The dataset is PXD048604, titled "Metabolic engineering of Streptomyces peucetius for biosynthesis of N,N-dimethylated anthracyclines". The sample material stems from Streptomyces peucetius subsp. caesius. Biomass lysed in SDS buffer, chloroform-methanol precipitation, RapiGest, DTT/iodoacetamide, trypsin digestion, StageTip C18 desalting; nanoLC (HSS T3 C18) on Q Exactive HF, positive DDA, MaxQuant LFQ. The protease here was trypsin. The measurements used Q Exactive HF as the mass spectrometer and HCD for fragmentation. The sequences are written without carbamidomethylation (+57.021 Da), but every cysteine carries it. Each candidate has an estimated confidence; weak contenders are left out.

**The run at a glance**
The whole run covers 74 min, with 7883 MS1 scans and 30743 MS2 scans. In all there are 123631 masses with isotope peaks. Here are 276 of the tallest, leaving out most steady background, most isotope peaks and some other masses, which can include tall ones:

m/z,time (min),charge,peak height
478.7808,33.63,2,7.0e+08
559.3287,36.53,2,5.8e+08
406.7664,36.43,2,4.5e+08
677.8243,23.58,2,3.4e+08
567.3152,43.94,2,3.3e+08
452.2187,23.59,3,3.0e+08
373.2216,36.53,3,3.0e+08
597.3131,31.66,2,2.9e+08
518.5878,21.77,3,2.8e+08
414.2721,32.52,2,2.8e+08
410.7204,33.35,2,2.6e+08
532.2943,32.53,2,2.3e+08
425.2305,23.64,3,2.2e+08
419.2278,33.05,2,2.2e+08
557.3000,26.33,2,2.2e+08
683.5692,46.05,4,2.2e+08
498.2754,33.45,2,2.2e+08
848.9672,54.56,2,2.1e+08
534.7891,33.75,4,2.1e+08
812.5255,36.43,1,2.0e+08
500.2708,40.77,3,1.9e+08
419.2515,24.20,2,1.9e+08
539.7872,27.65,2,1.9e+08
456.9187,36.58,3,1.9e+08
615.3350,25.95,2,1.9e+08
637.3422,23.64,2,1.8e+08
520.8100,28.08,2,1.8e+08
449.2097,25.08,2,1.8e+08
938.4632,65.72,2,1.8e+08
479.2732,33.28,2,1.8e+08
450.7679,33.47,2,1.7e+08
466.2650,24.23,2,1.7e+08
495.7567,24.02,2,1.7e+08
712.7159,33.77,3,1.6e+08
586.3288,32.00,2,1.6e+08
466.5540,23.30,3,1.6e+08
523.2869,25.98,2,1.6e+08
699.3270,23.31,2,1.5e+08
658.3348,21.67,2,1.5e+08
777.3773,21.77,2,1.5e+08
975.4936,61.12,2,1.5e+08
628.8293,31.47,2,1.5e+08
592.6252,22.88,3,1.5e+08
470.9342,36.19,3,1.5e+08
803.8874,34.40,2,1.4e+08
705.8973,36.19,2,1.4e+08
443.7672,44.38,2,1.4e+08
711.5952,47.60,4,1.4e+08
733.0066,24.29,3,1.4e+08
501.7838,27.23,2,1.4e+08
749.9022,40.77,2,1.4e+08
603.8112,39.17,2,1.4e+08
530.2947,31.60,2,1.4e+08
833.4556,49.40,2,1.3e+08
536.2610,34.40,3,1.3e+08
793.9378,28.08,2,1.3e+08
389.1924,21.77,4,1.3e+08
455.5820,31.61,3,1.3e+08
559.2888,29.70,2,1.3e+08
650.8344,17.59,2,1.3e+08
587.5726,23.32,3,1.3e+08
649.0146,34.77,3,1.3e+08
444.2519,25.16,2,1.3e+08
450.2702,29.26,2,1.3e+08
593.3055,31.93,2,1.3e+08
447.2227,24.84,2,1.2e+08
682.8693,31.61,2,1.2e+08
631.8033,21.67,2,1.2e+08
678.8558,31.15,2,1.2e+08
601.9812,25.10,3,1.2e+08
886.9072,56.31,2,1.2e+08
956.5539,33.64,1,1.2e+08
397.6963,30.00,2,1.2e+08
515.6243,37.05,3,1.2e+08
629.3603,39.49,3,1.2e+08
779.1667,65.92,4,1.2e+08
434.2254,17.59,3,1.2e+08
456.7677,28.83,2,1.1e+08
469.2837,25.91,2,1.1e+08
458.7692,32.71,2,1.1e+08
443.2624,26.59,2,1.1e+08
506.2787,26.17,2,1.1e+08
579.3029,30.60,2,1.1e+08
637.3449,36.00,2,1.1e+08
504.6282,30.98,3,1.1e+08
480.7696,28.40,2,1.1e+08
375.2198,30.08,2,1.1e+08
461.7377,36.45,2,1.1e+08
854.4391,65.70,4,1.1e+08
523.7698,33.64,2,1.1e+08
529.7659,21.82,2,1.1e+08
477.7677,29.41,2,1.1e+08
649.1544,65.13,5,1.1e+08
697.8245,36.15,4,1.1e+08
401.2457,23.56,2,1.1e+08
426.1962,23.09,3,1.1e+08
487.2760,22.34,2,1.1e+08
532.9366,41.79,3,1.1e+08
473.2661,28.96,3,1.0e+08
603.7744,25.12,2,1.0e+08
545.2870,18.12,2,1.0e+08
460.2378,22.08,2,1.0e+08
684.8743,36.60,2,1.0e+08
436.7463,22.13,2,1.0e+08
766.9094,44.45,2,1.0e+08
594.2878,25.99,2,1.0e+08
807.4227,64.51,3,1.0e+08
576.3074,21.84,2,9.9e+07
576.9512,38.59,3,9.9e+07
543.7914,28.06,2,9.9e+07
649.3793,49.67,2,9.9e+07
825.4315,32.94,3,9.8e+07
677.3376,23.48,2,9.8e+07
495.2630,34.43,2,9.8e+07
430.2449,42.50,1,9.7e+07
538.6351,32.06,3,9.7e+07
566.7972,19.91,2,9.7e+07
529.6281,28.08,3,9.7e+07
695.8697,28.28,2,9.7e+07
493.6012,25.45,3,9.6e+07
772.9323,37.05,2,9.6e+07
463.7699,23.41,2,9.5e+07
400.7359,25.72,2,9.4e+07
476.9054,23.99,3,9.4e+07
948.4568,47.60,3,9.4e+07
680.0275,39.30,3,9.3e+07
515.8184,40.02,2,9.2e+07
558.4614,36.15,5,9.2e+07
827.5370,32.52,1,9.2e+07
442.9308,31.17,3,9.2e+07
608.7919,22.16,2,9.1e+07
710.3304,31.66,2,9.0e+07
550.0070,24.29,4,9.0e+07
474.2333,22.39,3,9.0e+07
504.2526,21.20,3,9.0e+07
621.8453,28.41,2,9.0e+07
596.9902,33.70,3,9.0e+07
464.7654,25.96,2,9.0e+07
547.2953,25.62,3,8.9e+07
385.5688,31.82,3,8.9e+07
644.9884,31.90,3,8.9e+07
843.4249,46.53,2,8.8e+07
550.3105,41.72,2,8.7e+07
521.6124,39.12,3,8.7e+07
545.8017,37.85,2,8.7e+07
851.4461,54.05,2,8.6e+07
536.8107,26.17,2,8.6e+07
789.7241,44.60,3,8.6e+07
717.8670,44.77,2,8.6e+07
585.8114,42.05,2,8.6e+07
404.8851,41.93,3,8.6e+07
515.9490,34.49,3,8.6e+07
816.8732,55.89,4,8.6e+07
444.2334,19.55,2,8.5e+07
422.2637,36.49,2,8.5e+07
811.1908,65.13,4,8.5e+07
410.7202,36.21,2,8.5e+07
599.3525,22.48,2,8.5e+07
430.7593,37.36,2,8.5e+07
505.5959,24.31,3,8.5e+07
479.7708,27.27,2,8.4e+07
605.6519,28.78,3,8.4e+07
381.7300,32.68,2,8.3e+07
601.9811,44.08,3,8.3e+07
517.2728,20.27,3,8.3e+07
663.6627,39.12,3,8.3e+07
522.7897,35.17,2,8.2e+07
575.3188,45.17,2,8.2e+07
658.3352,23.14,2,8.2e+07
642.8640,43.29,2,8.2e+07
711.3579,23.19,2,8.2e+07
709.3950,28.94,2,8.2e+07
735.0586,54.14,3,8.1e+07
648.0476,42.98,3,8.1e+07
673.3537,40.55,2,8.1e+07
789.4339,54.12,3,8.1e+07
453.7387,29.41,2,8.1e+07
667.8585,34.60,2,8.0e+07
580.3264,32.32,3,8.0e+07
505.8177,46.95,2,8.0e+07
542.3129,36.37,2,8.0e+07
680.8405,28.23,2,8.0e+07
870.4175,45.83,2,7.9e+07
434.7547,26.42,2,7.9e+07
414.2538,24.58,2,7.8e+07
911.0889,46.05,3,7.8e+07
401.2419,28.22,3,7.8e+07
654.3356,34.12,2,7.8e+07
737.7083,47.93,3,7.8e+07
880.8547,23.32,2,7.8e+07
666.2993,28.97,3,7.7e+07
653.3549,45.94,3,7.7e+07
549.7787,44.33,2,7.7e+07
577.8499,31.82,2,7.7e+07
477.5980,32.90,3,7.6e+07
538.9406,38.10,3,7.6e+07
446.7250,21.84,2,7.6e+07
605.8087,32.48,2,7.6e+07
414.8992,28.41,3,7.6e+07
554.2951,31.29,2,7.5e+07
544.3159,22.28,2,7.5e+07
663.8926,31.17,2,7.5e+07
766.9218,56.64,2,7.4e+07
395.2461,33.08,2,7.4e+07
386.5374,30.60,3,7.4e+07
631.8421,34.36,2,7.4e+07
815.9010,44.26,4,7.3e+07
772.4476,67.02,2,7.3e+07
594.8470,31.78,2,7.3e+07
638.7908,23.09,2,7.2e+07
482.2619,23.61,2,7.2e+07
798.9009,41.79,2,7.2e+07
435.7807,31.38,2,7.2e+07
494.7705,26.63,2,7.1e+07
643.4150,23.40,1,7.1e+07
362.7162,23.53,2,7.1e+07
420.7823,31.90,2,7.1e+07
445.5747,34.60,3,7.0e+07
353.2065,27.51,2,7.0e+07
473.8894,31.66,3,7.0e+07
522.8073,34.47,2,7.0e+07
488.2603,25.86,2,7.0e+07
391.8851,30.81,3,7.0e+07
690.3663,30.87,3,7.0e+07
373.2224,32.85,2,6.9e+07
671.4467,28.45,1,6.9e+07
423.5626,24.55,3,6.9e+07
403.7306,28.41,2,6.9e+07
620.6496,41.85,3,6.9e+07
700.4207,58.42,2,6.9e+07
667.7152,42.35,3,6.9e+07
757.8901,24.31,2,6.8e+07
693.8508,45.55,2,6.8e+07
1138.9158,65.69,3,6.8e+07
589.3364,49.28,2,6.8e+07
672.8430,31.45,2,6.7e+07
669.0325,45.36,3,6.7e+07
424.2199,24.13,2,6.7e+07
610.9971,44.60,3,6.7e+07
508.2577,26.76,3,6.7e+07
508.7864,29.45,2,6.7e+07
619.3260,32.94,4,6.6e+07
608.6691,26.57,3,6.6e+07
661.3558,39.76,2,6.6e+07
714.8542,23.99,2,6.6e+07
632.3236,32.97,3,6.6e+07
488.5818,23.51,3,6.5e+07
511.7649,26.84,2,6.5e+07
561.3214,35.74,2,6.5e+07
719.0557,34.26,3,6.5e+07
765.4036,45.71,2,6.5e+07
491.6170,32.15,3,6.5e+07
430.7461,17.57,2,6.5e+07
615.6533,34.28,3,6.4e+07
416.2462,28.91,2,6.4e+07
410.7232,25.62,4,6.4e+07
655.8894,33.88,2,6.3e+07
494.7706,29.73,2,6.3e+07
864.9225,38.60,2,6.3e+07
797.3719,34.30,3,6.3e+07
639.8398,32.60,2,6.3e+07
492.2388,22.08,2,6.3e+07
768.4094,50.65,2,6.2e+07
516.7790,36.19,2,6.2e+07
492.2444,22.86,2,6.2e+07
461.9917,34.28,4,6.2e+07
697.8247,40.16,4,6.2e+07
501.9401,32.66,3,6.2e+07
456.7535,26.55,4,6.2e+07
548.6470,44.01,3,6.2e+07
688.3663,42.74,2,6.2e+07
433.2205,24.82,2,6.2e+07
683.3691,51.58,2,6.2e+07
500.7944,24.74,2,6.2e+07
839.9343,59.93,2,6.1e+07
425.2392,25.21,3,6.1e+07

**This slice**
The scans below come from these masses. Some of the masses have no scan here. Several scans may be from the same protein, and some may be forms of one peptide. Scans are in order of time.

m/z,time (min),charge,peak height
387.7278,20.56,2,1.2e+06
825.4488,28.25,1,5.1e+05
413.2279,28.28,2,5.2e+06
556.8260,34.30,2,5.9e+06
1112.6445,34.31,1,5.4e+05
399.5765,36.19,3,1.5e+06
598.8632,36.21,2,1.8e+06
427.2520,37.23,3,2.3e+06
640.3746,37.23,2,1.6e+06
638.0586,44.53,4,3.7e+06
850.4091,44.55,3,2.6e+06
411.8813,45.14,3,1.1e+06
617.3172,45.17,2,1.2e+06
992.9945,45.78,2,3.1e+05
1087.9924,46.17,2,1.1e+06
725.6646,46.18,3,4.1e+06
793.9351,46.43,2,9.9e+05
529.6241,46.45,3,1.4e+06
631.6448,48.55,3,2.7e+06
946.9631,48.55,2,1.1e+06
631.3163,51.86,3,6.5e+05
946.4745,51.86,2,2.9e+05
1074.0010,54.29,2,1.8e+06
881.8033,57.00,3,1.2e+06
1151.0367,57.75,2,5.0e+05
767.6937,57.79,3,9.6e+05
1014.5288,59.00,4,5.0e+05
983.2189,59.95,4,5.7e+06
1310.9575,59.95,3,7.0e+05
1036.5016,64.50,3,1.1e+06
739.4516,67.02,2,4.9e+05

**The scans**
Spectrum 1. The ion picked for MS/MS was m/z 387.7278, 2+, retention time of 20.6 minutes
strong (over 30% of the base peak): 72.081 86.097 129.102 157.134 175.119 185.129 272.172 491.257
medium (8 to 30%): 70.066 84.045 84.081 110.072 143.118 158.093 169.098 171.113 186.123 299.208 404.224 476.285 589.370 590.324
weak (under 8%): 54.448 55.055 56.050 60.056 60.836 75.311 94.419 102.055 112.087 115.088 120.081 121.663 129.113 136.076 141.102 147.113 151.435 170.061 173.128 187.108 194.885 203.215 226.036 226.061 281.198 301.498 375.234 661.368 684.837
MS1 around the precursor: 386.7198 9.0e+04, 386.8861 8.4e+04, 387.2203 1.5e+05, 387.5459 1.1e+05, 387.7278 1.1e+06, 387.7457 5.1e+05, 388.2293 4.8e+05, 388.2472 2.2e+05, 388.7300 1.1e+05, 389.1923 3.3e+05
Best hit: LAVSGATR
Certainty: fairly confident
Lower-ranked matches: none close
Identified fragments:
ion	m/z
y_1	175.119
y_4	404.224
y_5	491.257
y_6	590.324
y_7	661.368
b_2	185.129
y_1-NH3	158.093
a_2	157.134
int(AV-CO)	143.118
int(VS-H2O)	169.098
int(AV)	171.113
int(VS)	187.108
imm(V)	72.081
imm(L/I)	86.097
imm(R-NH3)	112.087
imm(R)	129.113

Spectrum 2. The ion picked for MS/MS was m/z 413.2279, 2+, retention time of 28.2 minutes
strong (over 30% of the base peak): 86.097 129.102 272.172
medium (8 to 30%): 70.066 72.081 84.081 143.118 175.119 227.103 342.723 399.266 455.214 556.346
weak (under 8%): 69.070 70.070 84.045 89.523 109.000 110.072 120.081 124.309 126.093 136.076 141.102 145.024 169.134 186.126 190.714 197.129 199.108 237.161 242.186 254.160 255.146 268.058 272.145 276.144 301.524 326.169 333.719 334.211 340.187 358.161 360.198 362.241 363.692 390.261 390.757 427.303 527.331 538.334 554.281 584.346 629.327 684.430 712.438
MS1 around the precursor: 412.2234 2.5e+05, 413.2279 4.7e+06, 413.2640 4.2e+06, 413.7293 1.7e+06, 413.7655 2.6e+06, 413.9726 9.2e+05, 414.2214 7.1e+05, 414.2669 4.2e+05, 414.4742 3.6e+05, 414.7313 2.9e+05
Best hit: VPELDPR
Certainty: fairly confident
Lower-ranked matches: none close
Protein: Acetyl-CoA C-acetyltransferase (OGH68_14165, A0ABY6I6G3)
Identified fragments:
ion	m/z
y_1	175.119
y_2	272.172
y_5	629.327
y_6 2+	363.692
b_2	197.129
b_3	326.169
b_5	554.281
y_2-H2O	254.160
y_2-NH3	255.146
a_2	169.134
int(PE-CO)	199.108
int(PE)	227.103
int(PEL)	340.187
int(ELD)	358.161
int(PELD)	455.214
imm(P)	70.066
imm(V)	72.081
imm(E-H2O)	84.045
imm(L/I)	86.097

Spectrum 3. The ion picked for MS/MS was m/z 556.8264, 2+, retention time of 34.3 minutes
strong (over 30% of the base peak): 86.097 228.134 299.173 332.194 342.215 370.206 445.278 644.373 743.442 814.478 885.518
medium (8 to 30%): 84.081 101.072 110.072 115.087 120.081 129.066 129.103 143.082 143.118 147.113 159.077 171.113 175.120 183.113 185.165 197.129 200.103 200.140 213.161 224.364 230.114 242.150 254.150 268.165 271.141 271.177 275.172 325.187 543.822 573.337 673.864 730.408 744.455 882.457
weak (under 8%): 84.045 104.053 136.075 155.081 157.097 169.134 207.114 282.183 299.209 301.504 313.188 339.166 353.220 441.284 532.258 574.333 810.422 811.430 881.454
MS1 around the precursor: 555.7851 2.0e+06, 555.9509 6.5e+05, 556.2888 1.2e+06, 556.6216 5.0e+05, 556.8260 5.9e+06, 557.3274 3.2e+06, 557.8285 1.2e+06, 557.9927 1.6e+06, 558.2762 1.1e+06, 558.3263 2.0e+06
Best hit: AGVAAVAQLGGAK
Certainty: confident
Lower-ranked matches: none close
Protein: Dihydroxyacetone kinase subunit DhaL (dhaL, A0ABY6I0F1)
Identified fragments:
ion	m/z
y_1	147.113
y_3	275.172
y_4	332.194
y_5	445.278
y_6	573.337
y_7	644.373
y_8	743.442
y_9	814.478
y_10	885.518
b_2	129.066
b_3	228.134
b_4	299.173
b_5	370.206
y_1-H2O	129.103
a_2	101.072
a_3	200.140
a_4	271.177
a_5	342.215
int(AA-CO)	115.087
int(AA)	143.082
int(VA-CO)	143.118
int(GV)	157.097
int(VA)	171.113
int(AQ)	200.103
int(QL)	242.150
int(AQL)	313.188
imm(Q-NH3)	84.045
imm(K-NH3)	84.081
imm(L/I)	86.097

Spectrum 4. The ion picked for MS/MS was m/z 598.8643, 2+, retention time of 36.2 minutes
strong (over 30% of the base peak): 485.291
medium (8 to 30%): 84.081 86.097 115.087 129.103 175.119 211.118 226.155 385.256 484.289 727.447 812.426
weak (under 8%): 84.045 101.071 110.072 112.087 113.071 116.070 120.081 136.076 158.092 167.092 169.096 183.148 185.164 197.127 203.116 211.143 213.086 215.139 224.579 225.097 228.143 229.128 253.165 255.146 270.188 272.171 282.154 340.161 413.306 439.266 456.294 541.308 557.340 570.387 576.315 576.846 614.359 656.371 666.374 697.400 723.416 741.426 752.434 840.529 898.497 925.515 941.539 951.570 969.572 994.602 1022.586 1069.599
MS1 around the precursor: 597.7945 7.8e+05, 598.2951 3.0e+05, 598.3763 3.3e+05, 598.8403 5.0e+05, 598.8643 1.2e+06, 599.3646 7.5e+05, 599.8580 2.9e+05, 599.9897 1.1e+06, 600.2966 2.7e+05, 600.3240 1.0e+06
Best hit: ARELGLTPLAR
Certainty: fairly confident
Lower-ranked matches: none close
Protein: Acetyl-CoA C-acetyltransferase (OGH68_14165, A0ABY6I6G3)
Identified fragments:
ion	m/z
y_1	175.119
y_4	456.294
y_5	557.340
y_7	727.447
y_8	840.529
y_9	969.572
y_9 2+	485.291
b_2	228.143
b_7	741.426
b_9	951.570
y_1-NH3	158.092
y_2-NH3	229.128
y_4-NH3	439.266
b_2-NH3	211.118
b_3-NH3	340.161
b_5-H2O 2+	255.146
b_7-H2O	723.416
int(PL-CO)	183.148
int(LT-H2O)	197.127
int(PL)	211.143
int(LT)	215.139
imm(E-H2O)	84.045
imm(L/I)	86.097
imm(R-NH3)	112.087

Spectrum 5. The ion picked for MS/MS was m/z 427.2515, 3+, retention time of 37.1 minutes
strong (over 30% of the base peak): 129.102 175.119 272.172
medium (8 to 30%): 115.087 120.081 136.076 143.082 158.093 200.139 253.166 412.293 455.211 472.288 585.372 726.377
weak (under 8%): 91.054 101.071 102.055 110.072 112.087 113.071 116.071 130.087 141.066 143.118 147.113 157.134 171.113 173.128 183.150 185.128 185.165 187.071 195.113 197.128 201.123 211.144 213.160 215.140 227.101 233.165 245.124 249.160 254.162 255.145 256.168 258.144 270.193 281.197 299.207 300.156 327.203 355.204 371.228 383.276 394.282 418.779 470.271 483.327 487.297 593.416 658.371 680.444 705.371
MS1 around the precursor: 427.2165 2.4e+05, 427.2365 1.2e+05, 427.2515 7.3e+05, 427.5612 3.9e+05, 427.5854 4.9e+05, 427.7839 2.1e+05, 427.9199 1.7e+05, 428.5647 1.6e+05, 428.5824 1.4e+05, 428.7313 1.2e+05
Best hit: AALAKVPELDPR
Certainty: confident
Lower-ranked matches: none close
Protein: Acetyl-CoA C-acetyltransferase (OGH68_14165, A0ABY6I6G3)
Identified fragments:
ion	m/z
y_1	175.119
y_2	272.172
y_6	726.377
b_2	143.082
b_3	256.168
b_4	327.203
y_1-NH3	158.093
y_2-H2O	254.162
y_2-NH3	255.145
a_2	115.087
a_4	299.207
int(LAKV)	412.293
int(PELD)	455.211
imm(E)	102.055
imm(R-NH3)	112.087

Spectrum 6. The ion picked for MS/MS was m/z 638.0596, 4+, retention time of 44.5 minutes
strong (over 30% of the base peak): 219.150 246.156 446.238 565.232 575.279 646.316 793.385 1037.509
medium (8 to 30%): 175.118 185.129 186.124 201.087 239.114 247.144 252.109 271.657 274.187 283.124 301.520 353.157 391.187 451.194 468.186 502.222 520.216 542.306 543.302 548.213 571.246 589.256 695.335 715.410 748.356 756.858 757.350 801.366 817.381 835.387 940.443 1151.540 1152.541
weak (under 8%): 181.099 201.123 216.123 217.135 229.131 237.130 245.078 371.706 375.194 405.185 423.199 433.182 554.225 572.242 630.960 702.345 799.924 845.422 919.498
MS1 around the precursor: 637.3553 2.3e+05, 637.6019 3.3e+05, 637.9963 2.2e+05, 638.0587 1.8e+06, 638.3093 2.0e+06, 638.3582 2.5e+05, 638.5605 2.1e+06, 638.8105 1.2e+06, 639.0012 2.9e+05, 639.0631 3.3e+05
Best hit: FVKGNSDSLPDTHNPFFAEAEAR
Certainty: confident
Lower-ranked matches: none close
Protein: Acetyl-CoA C-acetyltransferase (OGH68_14165, A0ABY6I6G3)
Identified fragments:
ion	m/z
y_1	175.118
y_2	246.156
y_3	375.194
y_4	446.238
y_5	575.279
y_6	646.316
y_7	793.385
y_8	940.443
y_9	1037.509
y_10	1151.540
y_12 2+	695.335
y_14 2+	801.366
b_2	247.144
b_7	748.356
b_8	835.387
b_14 2+	756.858
b_21 2+	1152.541
b_2-H2O	229.131
b_8-H2O	817.381
a_2	219.150
int(KG)	186.124
int(AE)	201.087
int(SL)	201.123
int(TH)	239.114
int(HN)	252.109
int(THN)	353.157
int(PDTH)	451.194
int(DTHN)	468.186

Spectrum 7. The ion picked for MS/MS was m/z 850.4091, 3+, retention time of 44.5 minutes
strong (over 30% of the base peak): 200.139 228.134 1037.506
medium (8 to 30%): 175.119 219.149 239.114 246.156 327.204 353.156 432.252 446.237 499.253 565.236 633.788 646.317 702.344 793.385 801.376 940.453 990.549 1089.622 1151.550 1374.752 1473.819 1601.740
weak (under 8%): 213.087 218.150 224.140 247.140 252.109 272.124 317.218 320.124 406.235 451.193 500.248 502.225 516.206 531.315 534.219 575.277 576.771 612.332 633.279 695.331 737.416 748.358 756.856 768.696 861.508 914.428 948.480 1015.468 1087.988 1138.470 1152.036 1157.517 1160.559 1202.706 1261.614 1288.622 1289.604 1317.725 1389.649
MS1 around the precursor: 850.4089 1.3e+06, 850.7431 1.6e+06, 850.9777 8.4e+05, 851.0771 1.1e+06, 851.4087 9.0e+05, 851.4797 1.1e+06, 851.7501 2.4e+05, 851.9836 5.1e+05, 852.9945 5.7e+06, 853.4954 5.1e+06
The same neutral mass as scan 6, in a different charge state and at about the same time. Shared peaks include scan 6's y_5, y_6, y_7, y_8, y_9, y_10, y_12 2+ and y_14 2+.
Best hit: FVKGNSDSLPDTHNPFFAEAEAR
Certainty: confident
Lower-ranked matches: none close
Protein: Acetyl-CoA C-acetyltransferase (OGH68_14165, A0ABY6I6G3)
Identified fragments:
ion	m/z
y_1	175.119
y_2	246.156
y_4	446.237
y_5	575.277
y_6	646.317
y_7	793.385
y_8	940.453
y_9	1037.506
y_10	1151.550
y_11	1288.622
y_12	1389.649
y_12 2+	695.331
y_14	1601.740
y_14 2+	801.376
y_20 2+	1087.988
y_21 2+	1152.036
b_2	247.140
b_7	748.358
b_9	948.480
b_11	1160.559
b_12	1261.614
b_14 2+	756.856
a_2	219.149
int(PD)	213.087
int(TH)	239.114
int(HN)	252.109
int(AEA)	272.124
int(THN)	353.156
int(PDTH)	451.193
int(PDTHN)	565.236

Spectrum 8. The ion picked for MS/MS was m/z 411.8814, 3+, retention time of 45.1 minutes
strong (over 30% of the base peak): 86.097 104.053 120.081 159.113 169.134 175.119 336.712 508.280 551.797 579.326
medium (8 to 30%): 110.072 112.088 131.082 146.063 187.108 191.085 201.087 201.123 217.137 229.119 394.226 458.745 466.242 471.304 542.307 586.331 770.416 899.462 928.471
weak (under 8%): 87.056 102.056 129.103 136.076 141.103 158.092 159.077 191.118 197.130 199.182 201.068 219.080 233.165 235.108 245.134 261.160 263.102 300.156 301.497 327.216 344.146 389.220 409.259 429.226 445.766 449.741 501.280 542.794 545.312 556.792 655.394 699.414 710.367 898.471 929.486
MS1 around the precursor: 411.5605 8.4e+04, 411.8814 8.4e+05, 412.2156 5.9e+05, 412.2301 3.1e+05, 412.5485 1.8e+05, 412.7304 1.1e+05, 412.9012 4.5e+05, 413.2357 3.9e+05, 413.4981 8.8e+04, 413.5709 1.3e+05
Best hit: MSVEDIIRDR
Certainty: confident
Lower-ranked matches: none close
Identified fragments:
ion	m/z
y_1	175.119
y_5 2+	336.712
y_6 2+	394.226
y_7 2+	458.745
y_8 2+	508.280
y_9 2+	551.797
b_2	219.080
y_1-NH3	158.092
y_4-NH3	542.307
y_5-NH3	655.394
y_6-NH3	770.416
y_7-H2O	898.471
y_7-NH3	899.462
y_7-H2O 2+	449.741
y_9-H2O 2+	542.794
b_2-H2O	201.068
a_2	191.085
int(SV-CO)	159.113
int(SV)	187.108
int(VE-CO)	201.123
int(VE)	229.119
int(VED)	344.146
imm(L/I)	86.097
imm(E)	102.056
imm(M)	104.053
imm(R-NH3)	112.088

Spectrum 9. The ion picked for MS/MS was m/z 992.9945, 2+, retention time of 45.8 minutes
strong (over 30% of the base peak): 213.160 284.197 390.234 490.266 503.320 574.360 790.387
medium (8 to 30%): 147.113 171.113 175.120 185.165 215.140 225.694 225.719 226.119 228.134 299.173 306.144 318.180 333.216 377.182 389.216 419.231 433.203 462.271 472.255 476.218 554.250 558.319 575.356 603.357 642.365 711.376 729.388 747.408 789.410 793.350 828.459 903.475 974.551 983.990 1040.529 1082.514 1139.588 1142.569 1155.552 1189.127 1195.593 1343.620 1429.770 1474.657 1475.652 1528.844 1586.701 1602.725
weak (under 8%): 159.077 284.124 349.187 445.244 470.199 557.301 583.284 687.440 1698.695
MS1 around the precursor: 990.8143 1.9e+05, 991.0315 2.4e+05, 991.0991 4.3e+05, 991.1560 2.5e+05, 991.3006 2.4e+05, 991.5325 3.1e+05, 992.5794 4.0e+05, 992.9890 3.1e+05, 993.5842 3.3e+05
Best hit: IVAVQMGMDHLPGCTVTR
Certainty: confident
Lower-ranked matches: none close
Protein: Acetyl-CoA C-acetyltransferase (OGH68_14165, A0ABY6I6G3)
Identified fragments:
ion	m/z
y_1	175.120
y_7	790.387
y_8	903.475
y_9	1040.529
y_10	1155.552
y_12	1343.620
y_13	1474.657
y_14	1602.725
b_2	213.160
b_3	284.197
b_6	642.365
b_10	1082.514
b_11	1195.593
y_14-NH3 2+	793.350
a_2	185.165
precursor-H2O 2+	983.990
int(AVQ)	299.173
y_13 M+1	1475.652
Likely also present: GSQTGGIVTTEAPIHVSNVQLVVEKDGNK, charge 3, m/z 993.19; its peaks: y_1 147.113, y_3 318.180, y_4 433.203, y_7 789.410, y_13 1429.770

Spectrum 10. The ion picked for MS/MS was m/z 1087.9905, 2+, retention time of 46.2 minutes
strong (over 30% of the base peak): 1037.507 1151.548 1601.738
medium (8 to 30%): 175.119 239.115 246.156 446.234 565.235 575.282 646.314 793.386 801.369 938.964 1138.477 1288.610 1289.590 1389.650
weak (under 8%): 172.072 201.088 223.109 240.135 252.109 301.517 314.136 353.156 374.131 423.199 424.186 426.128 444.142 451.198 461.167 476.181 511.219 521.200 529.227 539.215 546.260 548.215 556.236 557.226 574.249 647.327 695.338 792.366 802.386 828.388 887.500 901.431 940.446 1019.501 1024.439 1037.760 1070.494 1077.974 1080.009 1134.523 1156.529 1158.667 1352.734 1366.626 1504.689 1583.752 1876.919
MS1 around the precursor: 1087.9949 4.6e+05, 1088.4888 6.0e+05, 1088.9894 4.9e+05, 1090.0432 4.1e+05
Against scan 7, the neutral mass is about 374.24 Da lighter. Shared peaks include that scan's y_8, y_9, y_10, y_11, y_12, y_12 2+, y_14 and y_14 2+. Moved by the same mass: scan 7's b_9 to 574.249 (b_6 here).
Best hit: GNSDSLPDTHNPFFAEAEAR
Certainty: confident
Lower-ranked matches: none close
Protein: Acetyl-CoA C-acetyltransferase (OGH68_14165, A0ABY6I6G3)
Identified fragments:
ion	m/z
y_1	175.119
y_2	246.156
y_4	446.234
y_5	575.282
y_6	646.314
y_7	793.386
y_8	940.446
y_9	1037.507
y_10	1151.548
y_11	1288.610
y_12	1389.650
y_12 2+	695.338
y_13	1504.689
y_14	1601.738
y_14 2+	801.369
y_16 2+	901.431
b_2	172.072
b_4	374.131
b_5	461.167
b_6	574.249
b_10	1024.439
b_11	1138.477
y_9-H2O	1019.501
y_10-NH3	1134.523
y_14-H2O 2+	792.366
b_5-NH3	444.142
b_6-H2O	556.236
b_6-NH3	557.226
int(AE)	201.088
int(TH)	239.115
int(HN)	252.109
int(PDT)	314.136
int(THN)	353.156
int(PDTH)	451.198
int(PDTHN)	565.235

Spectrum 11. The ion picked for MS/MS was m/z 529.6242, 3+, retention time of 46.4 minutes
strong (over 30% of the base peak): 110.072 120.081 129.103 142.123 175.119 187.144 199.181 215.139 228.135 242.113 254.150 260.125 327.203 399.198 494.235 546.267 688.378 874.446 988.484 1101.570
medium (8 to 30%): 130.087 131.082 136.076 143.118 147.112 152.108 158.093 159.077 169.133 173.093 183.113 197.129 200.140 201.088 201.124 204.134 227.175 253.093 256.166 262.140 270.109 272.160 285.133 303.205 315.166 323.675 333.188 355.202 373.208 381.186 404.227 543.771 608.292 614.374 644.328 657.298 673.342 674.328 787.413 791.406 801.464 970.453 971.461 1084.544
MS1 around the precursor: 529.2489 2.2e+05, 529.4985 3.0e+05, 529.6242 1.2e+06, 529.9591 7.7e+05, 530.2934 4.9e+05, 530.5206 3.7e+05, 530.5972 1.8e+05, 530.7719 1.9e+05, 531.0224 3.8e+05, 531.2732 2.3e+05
Best hit: ITGTLINSLQFHDK
Certainty: confident
Lower-ranked matches: none close
Protein: Acetyl-CoA C-acetyltransferase (OGH68_14165, A0ABY6I6G3)
Identified fragments:
ion	m/z
y_1	147.112
y_2	262.140
y_3	399.198
y_4	546.267
y_5	674.328
y_6	787.413
y_7	874.446
y_8	988.484
y_9	1101.570
b_2	215.139
b_3	272.160
b_4	373.208
y_1-H2O	129.103
y_1-NH3	130.087
y_3-H2O	381.186
y_5-NH3	657.298
y_8-NH3	971.461
y_9-NH3	1084.544
b_2-H2O	197.129
b_3-H2O	254.150
b_4-H2O	355.202
a_2	187.144
int(TG-CO)	131.082
int(TG)	159.077
int(SL-H2O)	183.113
int(LI-CO)	199.181
int(IN-CO)	200.140
int(SL)	201.124
int(LI)	227.175
int(IN)	228.135
int(TGT-H2O)	242.113
int(HD)	253.093
int(TGT)	260.125
int(FH)	285.133
int(INS)	315.166
imm(H)	110.072
imm(F)	120.081

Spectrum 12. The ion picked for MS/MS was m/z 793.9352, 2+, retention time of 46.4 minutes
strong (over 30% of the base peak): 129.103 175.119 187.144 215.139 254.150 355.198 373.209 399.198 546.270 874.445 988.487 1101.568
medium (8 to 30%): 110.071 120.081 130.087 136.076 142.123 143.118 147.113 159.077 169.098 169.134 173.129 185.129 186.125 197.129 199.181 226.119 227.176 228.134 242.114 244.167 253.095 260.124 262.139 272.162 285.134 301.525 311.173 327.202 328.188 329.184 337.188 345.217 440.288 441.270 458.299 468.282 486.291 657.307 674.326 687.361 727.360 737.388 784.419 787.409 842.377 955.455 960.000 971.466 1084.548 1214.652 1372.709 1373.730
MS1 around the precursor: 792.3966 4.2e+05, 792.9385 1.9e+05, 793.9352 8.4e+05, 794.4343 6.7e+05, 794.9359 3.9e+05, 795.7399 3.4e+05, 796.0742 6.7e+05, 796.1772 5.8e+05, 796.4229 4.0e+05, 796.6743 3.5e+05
The same neutral mass as scan 11, at another charge and at about the same time. Shared peaks include scan 11's y_2, y_3, y_4, y_5, y_6, y_7, y_8 and y_9.
Best hit: ITGTLINSLQFHDK
Certainty: confident
Lower-ranked matches: none close
Protein: Acetyl-CoA C-acetyltransferase (OGH68_14165, A0ABY6I6G3)
Identified fragments:
ion	m/z
y_1	147.113
y_2	262.139
y_3	399.198
y_4	546.270
y_5	674.326
y_6	787.409
y_7	874.445
y_8	988.487
y_9	1101.568
y_10	1214.652
y_12	1372.709
y_13 2+	737.388
b_2	215.139
b_3	272.162
b_4	373.209
b_5	486.291
y_1-H2O	129.103
y_1-NH3	130.087
y_8-NH3	971.466
y_9-NH3	1084.548
b_2-H2O	197.129
b_3-H2O	254.150
b_4-H2O	355.198
b_5-H2O	468.282
a_2	187.144
a_3	244.167
a_5	458.299
int(TG)	159.077
int(LI-CO)	199.181
int(LI)	227.176
int(IN)	228.134
int(TGT-H2O)	242.114
int(HD)	253.095
int(TGT)	260.124
int(FH)	285.134
int(SLQ-H2O)	311.173
int(SLQ)	329.184
imm(H)	110.071
imm(F)	120.081

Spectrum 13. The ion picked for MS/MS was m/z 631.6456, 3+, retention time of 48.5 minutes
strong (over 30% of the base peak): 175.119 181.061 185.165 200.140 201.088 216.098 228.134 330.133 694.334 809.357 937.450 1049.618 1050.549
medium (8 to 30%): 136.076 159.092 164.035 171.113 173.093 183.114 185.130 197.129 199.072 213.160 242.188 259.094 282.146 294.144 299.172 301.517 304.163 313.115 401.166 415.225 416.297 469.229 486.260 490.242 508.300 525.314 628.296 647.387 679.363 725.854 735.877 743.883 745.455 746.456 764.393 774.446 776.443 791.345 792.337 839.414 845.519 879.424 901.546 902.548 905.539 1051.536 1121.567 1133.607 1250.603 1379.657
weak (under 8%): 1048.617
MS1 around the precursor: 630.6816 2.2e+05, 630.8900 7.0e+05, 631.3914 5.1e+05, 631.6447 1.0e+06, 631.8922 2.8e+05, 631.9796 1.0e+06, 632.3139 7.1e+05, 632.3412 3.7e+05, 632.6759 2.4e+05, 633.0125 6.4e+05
Best hit: SQNLAEEAIKN(deam)GFWER
Certainty: confident
Lower-ranked matches: none close
Protein: Acetyl-CoA C-acetyltransferase (OGH68_14165, A0ABY6I6G3)
Identified fragments:
ion	m/z
y_1	175.119
y_2	304.163
y_3	490.242
y_5	694.334
y_6	809.357
y_7	937.450
y_7 2+	469.229
y_8	1050.549
y_9	1121.567
y_10	1250.603
y_11	1379.657
y_12 2+	725.854
y_14 2+	839.414
b_2	216.098
y_6-H2O	791.345
y_6-NH3	792.337
b_2-NH3	199.072
b_3-NH3	313.115
int(AE-CO)	173.093
int(LA)	185.130
int(NL-CO)	200.140
int(AE)	201.088
int(NL)	228.134
int(IK)	242.188
int(EE)	259.094
int(NLA)	299.172
int(AEEA)	401.166
imm(W)	159.092

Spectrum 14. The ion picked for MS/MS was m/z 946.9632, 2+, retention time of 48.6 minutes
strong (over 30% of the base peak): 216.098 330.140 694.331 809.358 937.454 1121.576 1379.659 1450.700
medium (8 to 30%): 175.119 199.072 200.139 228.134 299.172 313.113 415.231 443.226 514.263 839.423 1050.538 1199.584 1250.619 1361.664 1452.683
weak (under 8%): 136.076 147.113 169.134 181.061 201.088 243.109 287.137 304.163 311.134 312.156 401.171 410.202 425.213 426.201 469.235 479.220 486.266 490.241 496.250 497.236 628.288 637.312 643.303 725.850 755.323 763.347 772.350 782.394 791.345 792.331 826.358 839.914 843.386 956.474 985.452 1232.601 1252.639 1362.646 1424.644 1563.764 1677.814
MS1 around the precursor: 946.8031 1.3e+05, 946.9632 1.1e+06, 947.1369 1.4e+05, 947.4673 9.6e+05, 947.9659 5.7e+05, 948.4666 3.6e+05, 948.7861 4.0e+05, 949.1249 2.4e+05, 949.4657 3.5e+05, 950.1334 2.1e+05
The same neutral mass as scan 13, in a different charge state and at about the same time. Shared peaks include scan 13's y_6, y_7, y_8, y_9, y_10, y_11, y_12 2+ and y_14 2+.
Best hit: SQNLAEEAIKN(deam)GFWER
Certainty: confident
Lower-ranked matches: none close
Protein: Acetyl-CoA C-acetyltransferase (OGH68_14165, A0ABY6I6G3)
Identified fragments:
ion	m/z
y_1	175.119
y_2	304.163
y_3	490.241
y_4	637.312
y_5	694.331
y_6	809.358
y_7	937.454
y_8	1050.538
y_9	1121.576
y_10	1250.619
y_11	1379.659
y_12	1450.700
y_12 2+	725.850
y_13 2+	782.394
y_14	1677.814
y_14 2+	839.423
b_2	216.098
b_3	330.140
b_4	443.226
b_5	514.263
b_6	643.303
b_7	772.350
b_8	843.386
b_9	956.474
b_11	1199.584
y_2-NH3	287.137
y_6-H2O	791.345
y_6-NH3	792.331
y_10-H2O	1232.601
y_11-NH3	1362.646
b_2-NH3	199.072
b_3-NH3	313.113
b_4-H2O	425.213
b_4-NH3	426.201
b_5-H2O	496.250
b_5-NH3	497.236
b_7-NH3	755.323
b_8-NH3	826.358
a_4	415.231
a_5	486.266
int(NL-CO)	200.139
int(AE)	201.088
int(NL)	228.134
int(QN)	243.109
int(NLA)	299.172

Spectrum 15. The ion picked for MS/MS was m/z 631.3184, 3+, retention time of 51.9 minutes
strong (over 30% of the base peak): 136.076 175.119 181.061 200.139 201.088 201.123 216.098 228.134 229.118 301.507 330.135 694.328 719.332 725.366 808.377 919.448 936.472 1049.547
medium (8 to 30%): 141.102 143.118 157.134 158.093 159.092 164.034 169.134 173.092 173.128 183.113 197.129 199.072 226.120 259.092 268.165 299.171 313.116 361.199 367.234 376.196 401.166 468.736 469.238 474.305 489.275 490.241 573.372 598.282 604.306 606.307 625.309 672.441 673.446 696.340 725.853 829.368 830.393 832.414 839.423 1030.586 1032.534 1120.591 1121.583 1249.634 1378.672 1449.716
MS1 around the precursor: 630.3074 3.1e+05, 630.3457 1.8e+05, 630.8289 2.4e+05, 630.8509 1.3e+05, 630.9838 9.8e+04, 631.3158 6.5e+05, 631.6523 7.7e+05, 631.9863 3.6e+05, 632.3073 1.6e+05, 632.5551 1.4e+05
Relative to scan 14, the neutral mass is about 0.98 Da lighter. Recurring here: scan 14's b_2, b_3, y_1, y_3 and y_5. Moved by the same mass: scan 14's y_6 to 808.377, y_7 to 936.472, y_8 to 1049.547, y_9 to 1120.591, y_10 to 1249.634.
Best hit: SQNLAEEAIKNGFWER
Certainty: confident
Lower-ranked matches: none close
Protein: Acetyl-CoA C-acetyltransferase (OGH68_14165, A0ABY6I6G3)
Identified fragments:
ion	m/z
y_1	175.119
y_3	490.241
y_5	694.328
y_6	808.377
y_7	936.472
y_7 2+	468.736
y_8	1049.547
y_9	1120.591
y_10	1249.634
y_10 2+	625.309
y_11	1378.672
y_12	1449.716
y_12 2+	725.366
b_2	216.098
b_3	330.135
y_1-NH3	158.093
y_7-NH3	919.448
y_8-NH3	1032.534
b_2-NH3	199.072
b_3-NH3	313.116
int(AE-CO)	173.092
int(NL-CO)	200.139
int(AE)	201.088
int(NL)	228.134
int(EE)	259.092
int(NLA)	299.171
int(AEEA)	401.166
imm(W)	159.092
y_7 2+ M+1	469.238

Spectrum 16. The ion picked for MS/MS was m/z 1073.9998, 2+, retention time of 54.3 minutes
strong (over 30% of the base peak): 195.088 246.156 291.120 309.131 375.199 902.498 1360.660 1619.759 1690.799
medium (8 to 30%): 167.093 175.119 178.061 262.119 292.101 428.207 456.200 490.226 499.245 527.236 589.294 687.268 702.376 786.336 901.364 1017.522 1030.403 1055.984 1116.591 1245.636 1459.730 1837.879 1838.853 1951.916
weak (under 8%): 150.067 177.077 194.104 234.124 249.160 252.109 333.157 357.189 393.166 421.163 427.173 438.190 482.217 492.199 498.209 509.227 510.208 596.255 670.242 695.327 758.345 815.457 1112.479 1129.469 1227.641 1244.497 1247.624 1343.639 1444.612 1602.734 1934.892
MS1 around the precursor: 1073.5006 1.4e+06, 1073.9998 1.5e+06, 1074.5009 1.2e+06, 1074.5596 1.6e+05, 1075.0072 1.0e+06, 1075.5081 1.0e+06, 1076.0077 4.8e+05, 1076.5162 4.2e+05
Best hit: GHNFACVDEVDSILVDEAR picked at isotope +1
Certainty: confident
Lower-ranked matches: none close
Identified fragments:
ion	m/z
y_1	175.119
y_2	246.156
y_3	375.199
y_4	490.226
y_5	589.294
y_6	702.376
y_7	815.457
y_8	902.498
y_9	1017.522
y_10	1116.591
y_11	1245.636
y_12	1360.660
y_13	1459.730
y_14	1619.759
y_15	1690.799
y_16	1837.879
y_17	1951.916
b_2	195.088
b_3	309.131
b_4	456.200
b_5	527.236
b_6	687.268
b_7	786.336
b_8	901.364
b_9	1030.403
b_10	1129.469
b_11	1244.497
b_13	1444.612
y_3-H2O	357.189
y_12-NH3	1343.639
y_14-NH3	1602.734
y_17-NH3	1934.892
b_2-H2O	177.077
b_3-H2O	291.120
b_3-NH3	292.101
b_4-H2O	438.190
b_5-H2O	509.227
b_5-NH3	510.208
b_6-NH3	670.242
a_2	167.093
a_4	428.207
a_5	499.245
a_7	758.345
int(NF-CO)	234.124
int(HN)	252.109
int(NF)	262.119
int(NFA)	333.157

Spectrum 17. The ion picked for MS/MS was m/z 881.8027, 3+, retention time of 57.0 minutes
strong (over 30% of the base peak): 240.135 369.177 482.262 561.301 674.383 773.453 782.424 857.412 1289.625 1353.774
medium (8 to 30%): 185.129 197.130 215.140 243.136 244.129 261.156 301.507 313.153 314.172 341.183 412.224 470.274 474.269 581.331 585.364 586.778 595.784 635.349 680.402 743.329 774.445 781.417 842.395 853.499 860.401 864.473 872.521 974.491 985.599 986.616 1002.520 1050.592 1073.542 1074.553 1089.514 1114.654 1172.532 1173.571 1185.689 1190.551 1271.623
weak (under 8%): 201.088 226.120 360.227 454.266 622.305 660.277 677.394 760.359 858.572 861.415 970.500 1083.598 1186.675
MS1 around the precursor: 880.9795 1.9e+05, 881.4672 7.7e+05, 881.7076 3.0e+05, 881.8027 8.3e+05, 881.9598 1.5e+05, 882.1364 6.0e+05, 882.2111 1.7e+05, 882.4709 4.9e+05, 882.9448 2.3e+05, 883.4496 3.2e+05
Best hit: SGVSVTKDAEDTVPAAELVVLSNVNK picked at isotope +1
Certainty: confident
Lower-ranked matches: none close
Identified fragments:
ion	m/z
y_2	261.156
y_3	360.227
y_4	474.269
y_5	561.301
y_6	674.383
y_7	773.453
y_8	872.521
y_9	985.599
y_10	1114.654
y_11	1185.689
y_13	1353.774
y_13 2+	677.394
b_3	244.129
b_10	974.491
b_11	1089.514
b_12	1190.551
b_12 2+	595.784
b_13	1289.625
b_3-H2O	226.120
b_4-H2O	313.153
b_5-H2O	412.224
b_12-H2O	1172.532
b_12-H2O 2+	586.778
b_13-H2O	1271.623
int(VP)	197.130
int(AE)	201.088
int(EL-CO)	215.140
int(PAA)	240.135
int(EL)	243.136
int(AEL)	314.172
int(PAAE)	369.177
int(PAAEL)	482.262
int(PAAELV)	581.331

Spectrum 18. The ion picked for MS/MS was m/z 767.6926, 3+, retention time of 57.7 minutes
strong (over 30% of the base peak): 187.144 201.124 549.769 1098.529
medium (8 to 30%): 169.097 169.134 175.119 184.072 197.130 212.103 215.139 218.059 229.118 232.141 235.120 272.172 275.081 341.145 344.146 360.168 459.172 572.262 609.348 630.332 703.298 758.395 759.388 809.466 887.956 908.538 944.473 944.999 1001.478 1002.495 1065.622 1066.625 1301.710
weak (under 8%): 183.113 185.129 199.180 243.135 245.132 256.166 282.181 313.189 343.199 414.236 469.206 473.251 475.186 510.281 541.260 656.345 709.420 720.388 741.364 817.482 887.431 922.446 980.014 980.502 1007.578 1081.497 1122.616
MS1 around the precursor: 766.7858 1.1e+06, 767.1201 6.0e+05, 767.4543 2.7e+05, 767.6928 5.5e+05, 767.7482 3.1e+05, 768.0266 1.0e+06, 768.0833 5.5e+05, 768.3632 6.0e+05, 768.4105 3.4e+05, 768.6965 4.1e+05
Best hit: DIDDLMLGCGLPGGEQGNNLGR
Certainty: confident
Lower-ranked matches: none close
Protein: Acetyl-CoA C-acetyltransferase (OGH68_14165, A0ABY6I6G3)
Identified fragments:
ion	m/z
y_1	175.119
y_2	232.141
y_6	630.332
y_7	758.395
y_8	887.431
y_10	1001.478
y_11	1098.529
y_11 2+	549.769
b_2	229.118
b_3	344.146
b_4	459.172
b_5	572.262
b_6	703.298
y_7-NH3	741.364
y_11-NH3	1081.497
y_11-NH3 2+	541.260
a_2	201.124
int(PGG)	212.103
int(GC)	218.059
int(LM)	245.132
int(GCG)	275.081
int(PGGE)	341.145
int(PGGEQ)	469.206
int(DDLM)	475.186

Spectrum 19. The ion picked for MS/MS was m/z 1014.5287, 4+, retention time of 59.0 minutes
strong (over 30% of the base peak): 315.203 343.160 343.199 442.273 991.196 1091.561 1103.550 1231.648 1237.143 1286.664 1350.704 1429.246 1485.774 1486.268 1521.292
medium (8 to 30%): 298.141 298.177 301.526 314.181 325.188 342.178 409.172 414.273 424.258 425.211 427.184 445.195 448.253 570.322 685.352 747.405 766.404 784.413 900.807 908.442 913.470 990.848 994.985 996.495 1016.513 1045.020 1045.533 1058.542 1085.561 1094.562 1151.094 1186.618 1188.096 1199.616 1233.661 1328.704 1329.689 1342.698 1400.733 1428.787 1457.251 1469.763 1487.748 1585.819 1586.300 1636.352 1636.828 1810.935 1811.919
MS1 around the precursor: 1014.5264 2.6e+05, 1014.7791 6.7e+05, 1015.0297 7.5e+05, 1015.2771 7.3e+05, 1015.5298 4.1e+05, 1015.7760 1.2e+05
Best hit: ATAVVQDVTEAGGGVQVTALVTIEREGGDKPVCVAESVSR
Certainty: confident
Lower-ranked matches: none close
Identified fragments:
ion	m/z
y_4	448.253
y_7	747.405
y_10	1103.550
y_11	1231.648
y_19 2+	1045.020
y_20 2+	1094.562
y_21 2+	1151.094
y_22 2+	1186.618
y_23 2+	1237.143
y_24 2+	1286.664
y_25 2+	1350.704
y_25 3+	900.807
y_28 2+	1457.251
y_29 2+	1485.774
y_29 3+	990.848
y_30 2+	1521.292
y_31 2+	1585.819
y_32 2+	1636.352
y_39 3+	1328.704
b_4	343.199
b_5	442.273
b_6	570.322
b_7	685.352
b_8	784.413
b_11	1085.561
b_25 2+	1233.661
b_4-H2O	325.188
b_5-H2O	424.258
b_8-H2O	766.404
b_10-H2O	996.495
a_4	315.203
a_5	414.273
int(GGVQ)	342.178
int(VQD)	343.160
int(DVTE)	445.195
y_29 2+ M+1	1486.268

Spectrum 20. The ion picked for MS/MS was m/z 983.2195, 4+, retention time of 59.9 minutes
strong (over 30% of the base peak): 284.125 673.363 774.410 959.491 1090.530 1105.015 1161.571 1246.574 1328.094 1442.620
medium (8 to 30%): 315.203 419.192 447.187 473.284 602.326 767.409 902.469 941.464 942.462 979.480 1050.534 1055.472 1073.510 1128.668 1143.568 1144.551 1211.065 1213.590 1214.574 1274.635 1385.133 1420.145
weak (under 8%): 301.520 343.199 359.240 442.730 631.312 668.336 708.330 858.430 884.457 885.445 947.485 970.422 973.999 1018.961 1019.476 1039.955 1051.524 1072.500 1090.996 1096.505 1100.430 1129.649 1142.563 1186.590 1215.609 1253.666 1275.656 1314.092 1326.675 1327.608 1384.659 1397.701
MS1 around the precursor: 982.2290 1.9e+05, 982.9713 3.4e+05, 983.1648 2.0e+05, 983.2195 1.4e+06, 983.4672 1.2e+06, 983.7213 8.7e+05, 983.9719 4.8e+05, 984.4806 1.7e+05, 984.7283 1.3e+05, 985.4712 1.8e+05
Best hit: TAAVAESEGSTWHDPREDGLVPDAYIAMGQTAENLAR picked at isotope +1
Certainty: confident
Lower-ranked matches: none close
Protein: Acetyl-CoA C-acetyltransferase (OGH68_14165, A0ABY6I6G3)
Identified fragments:
ion	m/z
y_3	359.240
y_4	473.284
y_5	602.326
y_6	673.363
y_7	774.410
y_8	902.469
y_9	959.491
y_10	1090.530
y_11	1161.571
y_12	1274.635
b_4	343.199
b_13	1327.608
b_14	1442.620
b_18 2+	970.422
b_20 2+	1055.472
b_21 2+	1105.015
b_23 2+	1211.065
b_24 2+	1246.574
b_25 2+	1328.094
b_26 2+	1384.659
b_27 2+	1420.145
y_8-H2O	884.457
y_8-NH3	885.445
y_8-H2O 2+	442.730
y_9-NH3	942.462
y_10-NH3	1073.510
y_11-H2O	1143.568
y_11-NH3	1144.551
y_22-H2O 2+	1186.590
b_21-NH3 2+	1096.505
a_4	315.203
int(PDA)	284.125
int(PDAY)	447.187
int(PDAYIA)	631.312
int(PREDGL)	668.336

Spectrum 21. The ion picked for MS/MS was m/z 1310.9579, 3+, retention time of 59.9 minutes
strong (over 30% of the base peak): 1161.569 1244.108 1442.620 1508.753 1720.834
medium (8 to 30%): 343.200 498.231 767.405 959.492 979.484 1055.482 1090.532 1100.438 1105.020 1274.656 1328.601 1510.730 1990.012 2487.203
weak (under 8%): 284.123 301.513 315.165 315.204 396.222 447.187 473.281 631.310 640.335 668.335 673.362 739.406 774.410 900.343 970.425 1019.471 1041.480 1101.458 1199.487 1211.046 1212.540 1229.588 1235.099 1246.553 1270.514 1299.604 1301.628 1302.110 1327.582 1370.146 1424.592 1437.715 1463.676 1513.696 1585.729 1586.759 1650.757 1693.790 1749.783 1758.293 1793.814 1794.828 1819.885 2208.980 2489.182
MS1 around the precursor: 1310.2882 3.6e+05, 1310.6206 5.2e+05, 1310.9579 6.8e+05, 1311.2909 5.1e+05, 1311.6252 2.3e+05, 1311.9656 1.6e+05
Best hit: TAAVAESEGSTWHDPREDGLVPDAYIAMGQTAENLAR picked at isotope +2
Certainty: confident
Lower-ranked matches: none close
Protein: Acetyl-CoA C-acetyltransferase (OGH68_14165, A0ABY6I6G3)
Identified fragments:
ion	m/z
y_4	473.281
y_6	673.362
y_7	774.410
y_9	959.492
y_10	1090.532
y_11	1161.569
y_12	1274.656
y_13	1437.715
y_14	1508.753
y_16	1720.834
y_17	1819.885
y_19	1990.012
y_23	2487.203
y_23 2+	1244.108
y_24 2+	1301.628
y_25 2+	1370.146
y_27 2+	1513.696
y_29 2+	1585.729
y_31 2+	1693.790
y_32 2+	1758.293
y_33 2+	1793.814
b_4	343.200
b_13	1327.582
b_14	1442.620
b_18 2+	970.425
b_20 2+	1055.482
b_21	2208.980
b_21 2+	1105.020
b_23 2+	1211.046
b_24 2+	1246.553
y_23-H2O 2+	1235.099
y_32-NH3 2+	1749.783
b_5-H2O	396.222
b_14-H2O	1424.592
a_4	315.204
int(PDA)	284.123
int(PDAY)	447.187
int(DPRE)	498.231
int(PDAYIA)	631.310
int(PREDGL)	668.335

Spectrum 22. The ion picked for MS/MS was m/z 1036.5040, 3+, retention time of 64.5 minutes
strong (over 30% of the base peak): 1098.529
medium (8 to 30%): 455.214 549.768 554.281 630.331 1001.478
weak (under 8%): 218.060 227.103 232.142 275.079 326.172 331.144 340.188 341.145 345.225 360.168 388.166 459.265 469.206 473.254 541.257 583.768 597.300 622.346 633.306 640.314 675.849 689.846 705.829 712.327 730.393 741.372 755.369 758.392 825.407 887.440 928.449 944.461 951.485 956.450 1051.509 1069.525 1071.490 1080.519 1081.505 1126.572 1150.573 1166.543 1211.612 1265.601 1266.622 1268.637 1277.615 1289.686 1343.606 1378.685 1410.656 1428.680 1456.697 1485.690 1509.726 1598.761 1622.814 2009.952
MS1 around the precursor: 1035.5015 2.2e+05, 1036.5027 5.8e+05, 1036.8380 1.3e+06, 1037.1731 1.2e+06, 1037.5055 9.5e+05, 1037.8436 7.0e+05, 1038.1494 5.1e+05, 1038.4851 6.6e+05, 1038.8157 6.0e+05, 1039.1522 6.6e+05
Against scan 18, this peptide measures about 806.43 Da heavier. The peaks in common include that scan's y_2, y_6, y_7, y_8, y_10, y_11 and y_11 2+. Shifted by that mass: that scan's b_3 to 1150.573 (b_10 here), b_4 to 1265.601 (b_11 here), b_5 to 1378.685 (b_12 here), b_6 to 1509.726 (b_13 here).
Best hit: VPELDPRDIDDLMLGCGLPGGEQGNNLGR
Certainty: confident
Lower-ranked matches: none close
Protein: Acetyl-CoA C-acetyltransferase (OGH68_14165, A0ABY6I6G3)
Identified fragments:
ion	m/z
y_2	232.142
y_3	345.225
y_4	459.265
y_6	630.331
y_7	758.392
y_8	887.440
y_9	944.461
y_10	1001.478
y_11	1098.529
y_11 2+	549.768
y_12	1211.612
y_13	1268.637
y_14	1428.680
y_15	1485.690
y_16	1598.761
y_24 2+	1277.615
b_3	326.172
b_5	554.281
b_10	1150.573
b_11	1265.601
b_11 2+	633.306
b_12	1378.685
b_12 2+	689.846
b_13	1509.726
b_13 2+	755.369
b_14	1622.814
y_11-H2O	1080.519
y_11-NH3	1081.505
y_11-NH3 2+	541.257
y_12-H2O 2+	597.300
y_14-H2O	1410.656
y_14-H2O 2+	705.829
b_22-H2O 2+	1166.543
int(GC)	218.060
int(PE)	227.103
int(GCG)	275.079
int(LGC)	331.144
int(PEL)	340.188
int(PGGE)	341.145
int(LGCG)	388.166
int(PELD)	455.214
int(PGGEQ)	469.206
int(PRDIDD)	712.327

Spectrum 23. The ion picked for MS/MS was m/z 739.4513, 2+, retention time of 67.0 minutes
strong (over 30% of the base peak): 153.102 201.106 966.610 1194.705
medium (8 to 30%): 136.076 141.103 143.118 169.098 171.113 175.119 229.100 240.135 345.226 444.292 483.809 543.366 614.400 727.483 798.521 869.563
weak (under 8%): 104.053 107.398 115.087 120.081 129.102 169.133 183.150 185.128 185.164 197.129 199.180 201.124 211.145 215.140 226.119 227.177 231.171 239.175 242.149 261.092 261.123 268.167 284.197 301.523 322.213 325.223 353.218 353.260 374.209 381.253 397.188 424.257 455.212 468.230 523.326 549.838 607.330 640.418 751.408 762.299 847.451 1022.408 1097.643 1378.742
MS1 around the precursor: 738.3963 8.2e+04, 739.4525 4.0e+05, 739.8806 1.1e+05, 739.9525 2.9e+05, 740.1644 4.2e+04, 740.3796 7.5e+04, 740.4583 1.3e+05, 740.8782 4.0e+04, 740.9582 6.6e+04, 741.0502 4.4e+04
Best hit: GLIPMPAALAVVGLR
Certainty: confident
Lower-ranked matches: none close
Identified fragments:
ion	m/z
y_1	175.119
y_3	345.226
y_4	444.292
y_5	543.366
y_6	614.400
y_7	727.483
y_8	798.521
y_9	869.563
y_10	966.610
y_10 2+	483.809
y_11	1097.643
y_12	1194.705
b_2	171.113
b_3	284.197
b_4	381.253
b_2-H2O	153.102
a_2	143.118
int(PA-CO)	141.103
int(PA)	169.098
int(IP-CO)	183.150
int(AL)	185.128
int(LI-CO)	199.180
int(PM-CO)	201.106
int(IP)	211.145
int(LI)	227.177
int(PM)	229.100
int(PAA)	240.135
int(PAAL)	353.218
int(PMPA)	397.188
int(PAALA)	424.257
int(PMPAA)	468.230
int(PAALAV)	523.326
imm(M)	104.053

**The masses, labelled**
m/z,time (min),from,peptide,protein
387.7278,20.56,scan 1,LAVSGATR,-
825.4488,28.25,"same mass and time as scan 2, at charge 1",VPELDPR,Acetyl-CoA C-acetyltransferase (A0ABY6I6G3)
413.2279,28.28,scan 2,VPELDPR,Acetyl-CoA C-acetyltransferase (A0ABY6I6G3)
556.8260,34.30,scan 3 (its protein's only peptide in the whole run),AGVAAVAQLGGAK,dhaL (rests on one peptide)
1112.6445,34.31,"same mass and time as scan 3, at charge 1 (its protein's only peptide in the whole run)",AGVAAVAQLGGAK,dhaL (rests on one peptide)
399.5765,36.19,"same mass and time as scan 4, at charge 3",ARELGLTPLAR,Acetyl-CoA C-acetyltransferase (A0ABY6I6G3)
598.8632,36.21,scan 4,ARELGLTPLAR,Acetyl-CoA C-acetyltransferase (A0ABY6I6G3)
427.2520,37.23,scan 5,AALAKVPELDPR,Acetyl-CoA C-acetyltransferase (A0ABY6I6G3)
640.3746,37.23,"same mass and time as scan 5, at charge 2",AALAKVPELDPR,Acetyl-CoA C-acetyltransferase (A0ABY6I6G3)
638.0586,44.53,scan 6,FVKGNSDSLPDTHNPFFAEAEAR,Acetyl-CoA C-acetyltransferase (A0ABY6I6G3)
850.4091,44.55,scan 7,FVKGNSDSLPDTHNPFFAEAEAR,Acetyl-CoA C-acetyltransferase (A0ABY6I6G3)
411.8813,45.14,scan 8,MSVEDIIRDR,-
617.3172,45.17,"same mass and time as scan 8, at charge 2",MSVEDIIRDR,-
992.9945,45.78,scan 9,IVAVQMGMDHLPGCTVTR,Acetyl-CoA C-acetyltransferase (A0ABY6I6G3)
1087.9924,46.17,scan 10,GNSDSLPDTHNPFFAEAEAR,Acetyl-CoA C-acetyltransferase (A0ABY6I6G3)
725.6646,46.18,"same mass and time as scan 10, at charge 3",GNSDSLPDTHNPFFAEAEAR,Acetyl-CoA C-acetyltransferase (A0ABY6I6G3)
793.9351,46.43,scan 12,ITGTLINSLQFHDK,Acetyl-CoA C-acetyltransferase (A0ABY6I6G3)
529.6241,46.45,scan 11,ITGTLINSLQFHDK,Acetyl-CoA C-acetyltransferase (A0ABY6I6G3)
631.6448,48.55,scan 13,SQNLAEEAIKN(deam)GFWER,Acetyl-CoA C-acetyltransferase (A0ABY6I6G3)
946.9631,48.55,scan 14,SQNLAEEAIKN(deam)GFWER,Acetyl-CoA C-acetyltransferase (A0ABY6I6G3)
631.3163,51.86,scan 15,SQNLAEEAIKNGFWER,Acetyl-CoA C-acetyltransferase (A0ABY6I6G3)
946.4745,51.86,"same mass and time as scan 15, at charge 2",SQNLAEEAIKNGFWER,Acetyl-CoA C-acetyltransferase (A0ABY6I6G3)
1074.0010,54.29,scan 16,GHNFACVDEVDSILVDEAR picked at isotope +1,-
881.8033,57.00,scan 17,SGVSVTKDAEDTVPAAELVVLSNVNK picked at isotope +1,-
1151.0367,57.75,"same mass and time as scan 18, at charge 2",DIDDLMLGCGLPGGEQGNNLGR,Acetyl-CoA C-acetyltransferase (A0ABY6I6G3)
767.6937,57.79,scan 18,DIDDLMLGCGLPGGEQGNNLGR,Acetyl-CoA C-acetyltransferase (A0ABY6I6G3)
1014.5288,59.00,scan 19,ATAVVQDVTEAGGGVQVTALVTIEREGGDKPVCVAESVSR,-
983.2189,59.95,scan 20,TAAVAESEGSTWHDPREDGLVPDAYIAMGQTAENLAR picked at isotope +1,Acetyl-CoA C-acetyltransferase (A0ABY6I6G3)
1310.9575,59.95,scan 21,TAAVAESEGSTWHDPREDGLVPDAYIAMGQTAENLAR picked at isotope +2,Acetyl-CoA C-acetyltransferase (A0ABY6I6G3)
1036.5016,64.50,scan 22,VPELDPRDIDDLMLGCGLPGGEQGNNLGR,Acetyl-CoA C-acetyltransferase (A0ABY6I6G3)
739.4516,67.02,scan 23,GLIPMPAALAVVGLR,-

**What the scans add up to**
- Scans 2, 4, 5, 6, 7, 9, 10, 11, 12, 13, 14, 15, 18, 20, 21 and 22: 11 peptides of Acetyl-CoA C-acetyltransferase (OGH68_14165, A0ABY6I6G3). These scans cover residues 37-88, 123-182, 198-213, 277-287 and 370-383 of its 406 residues.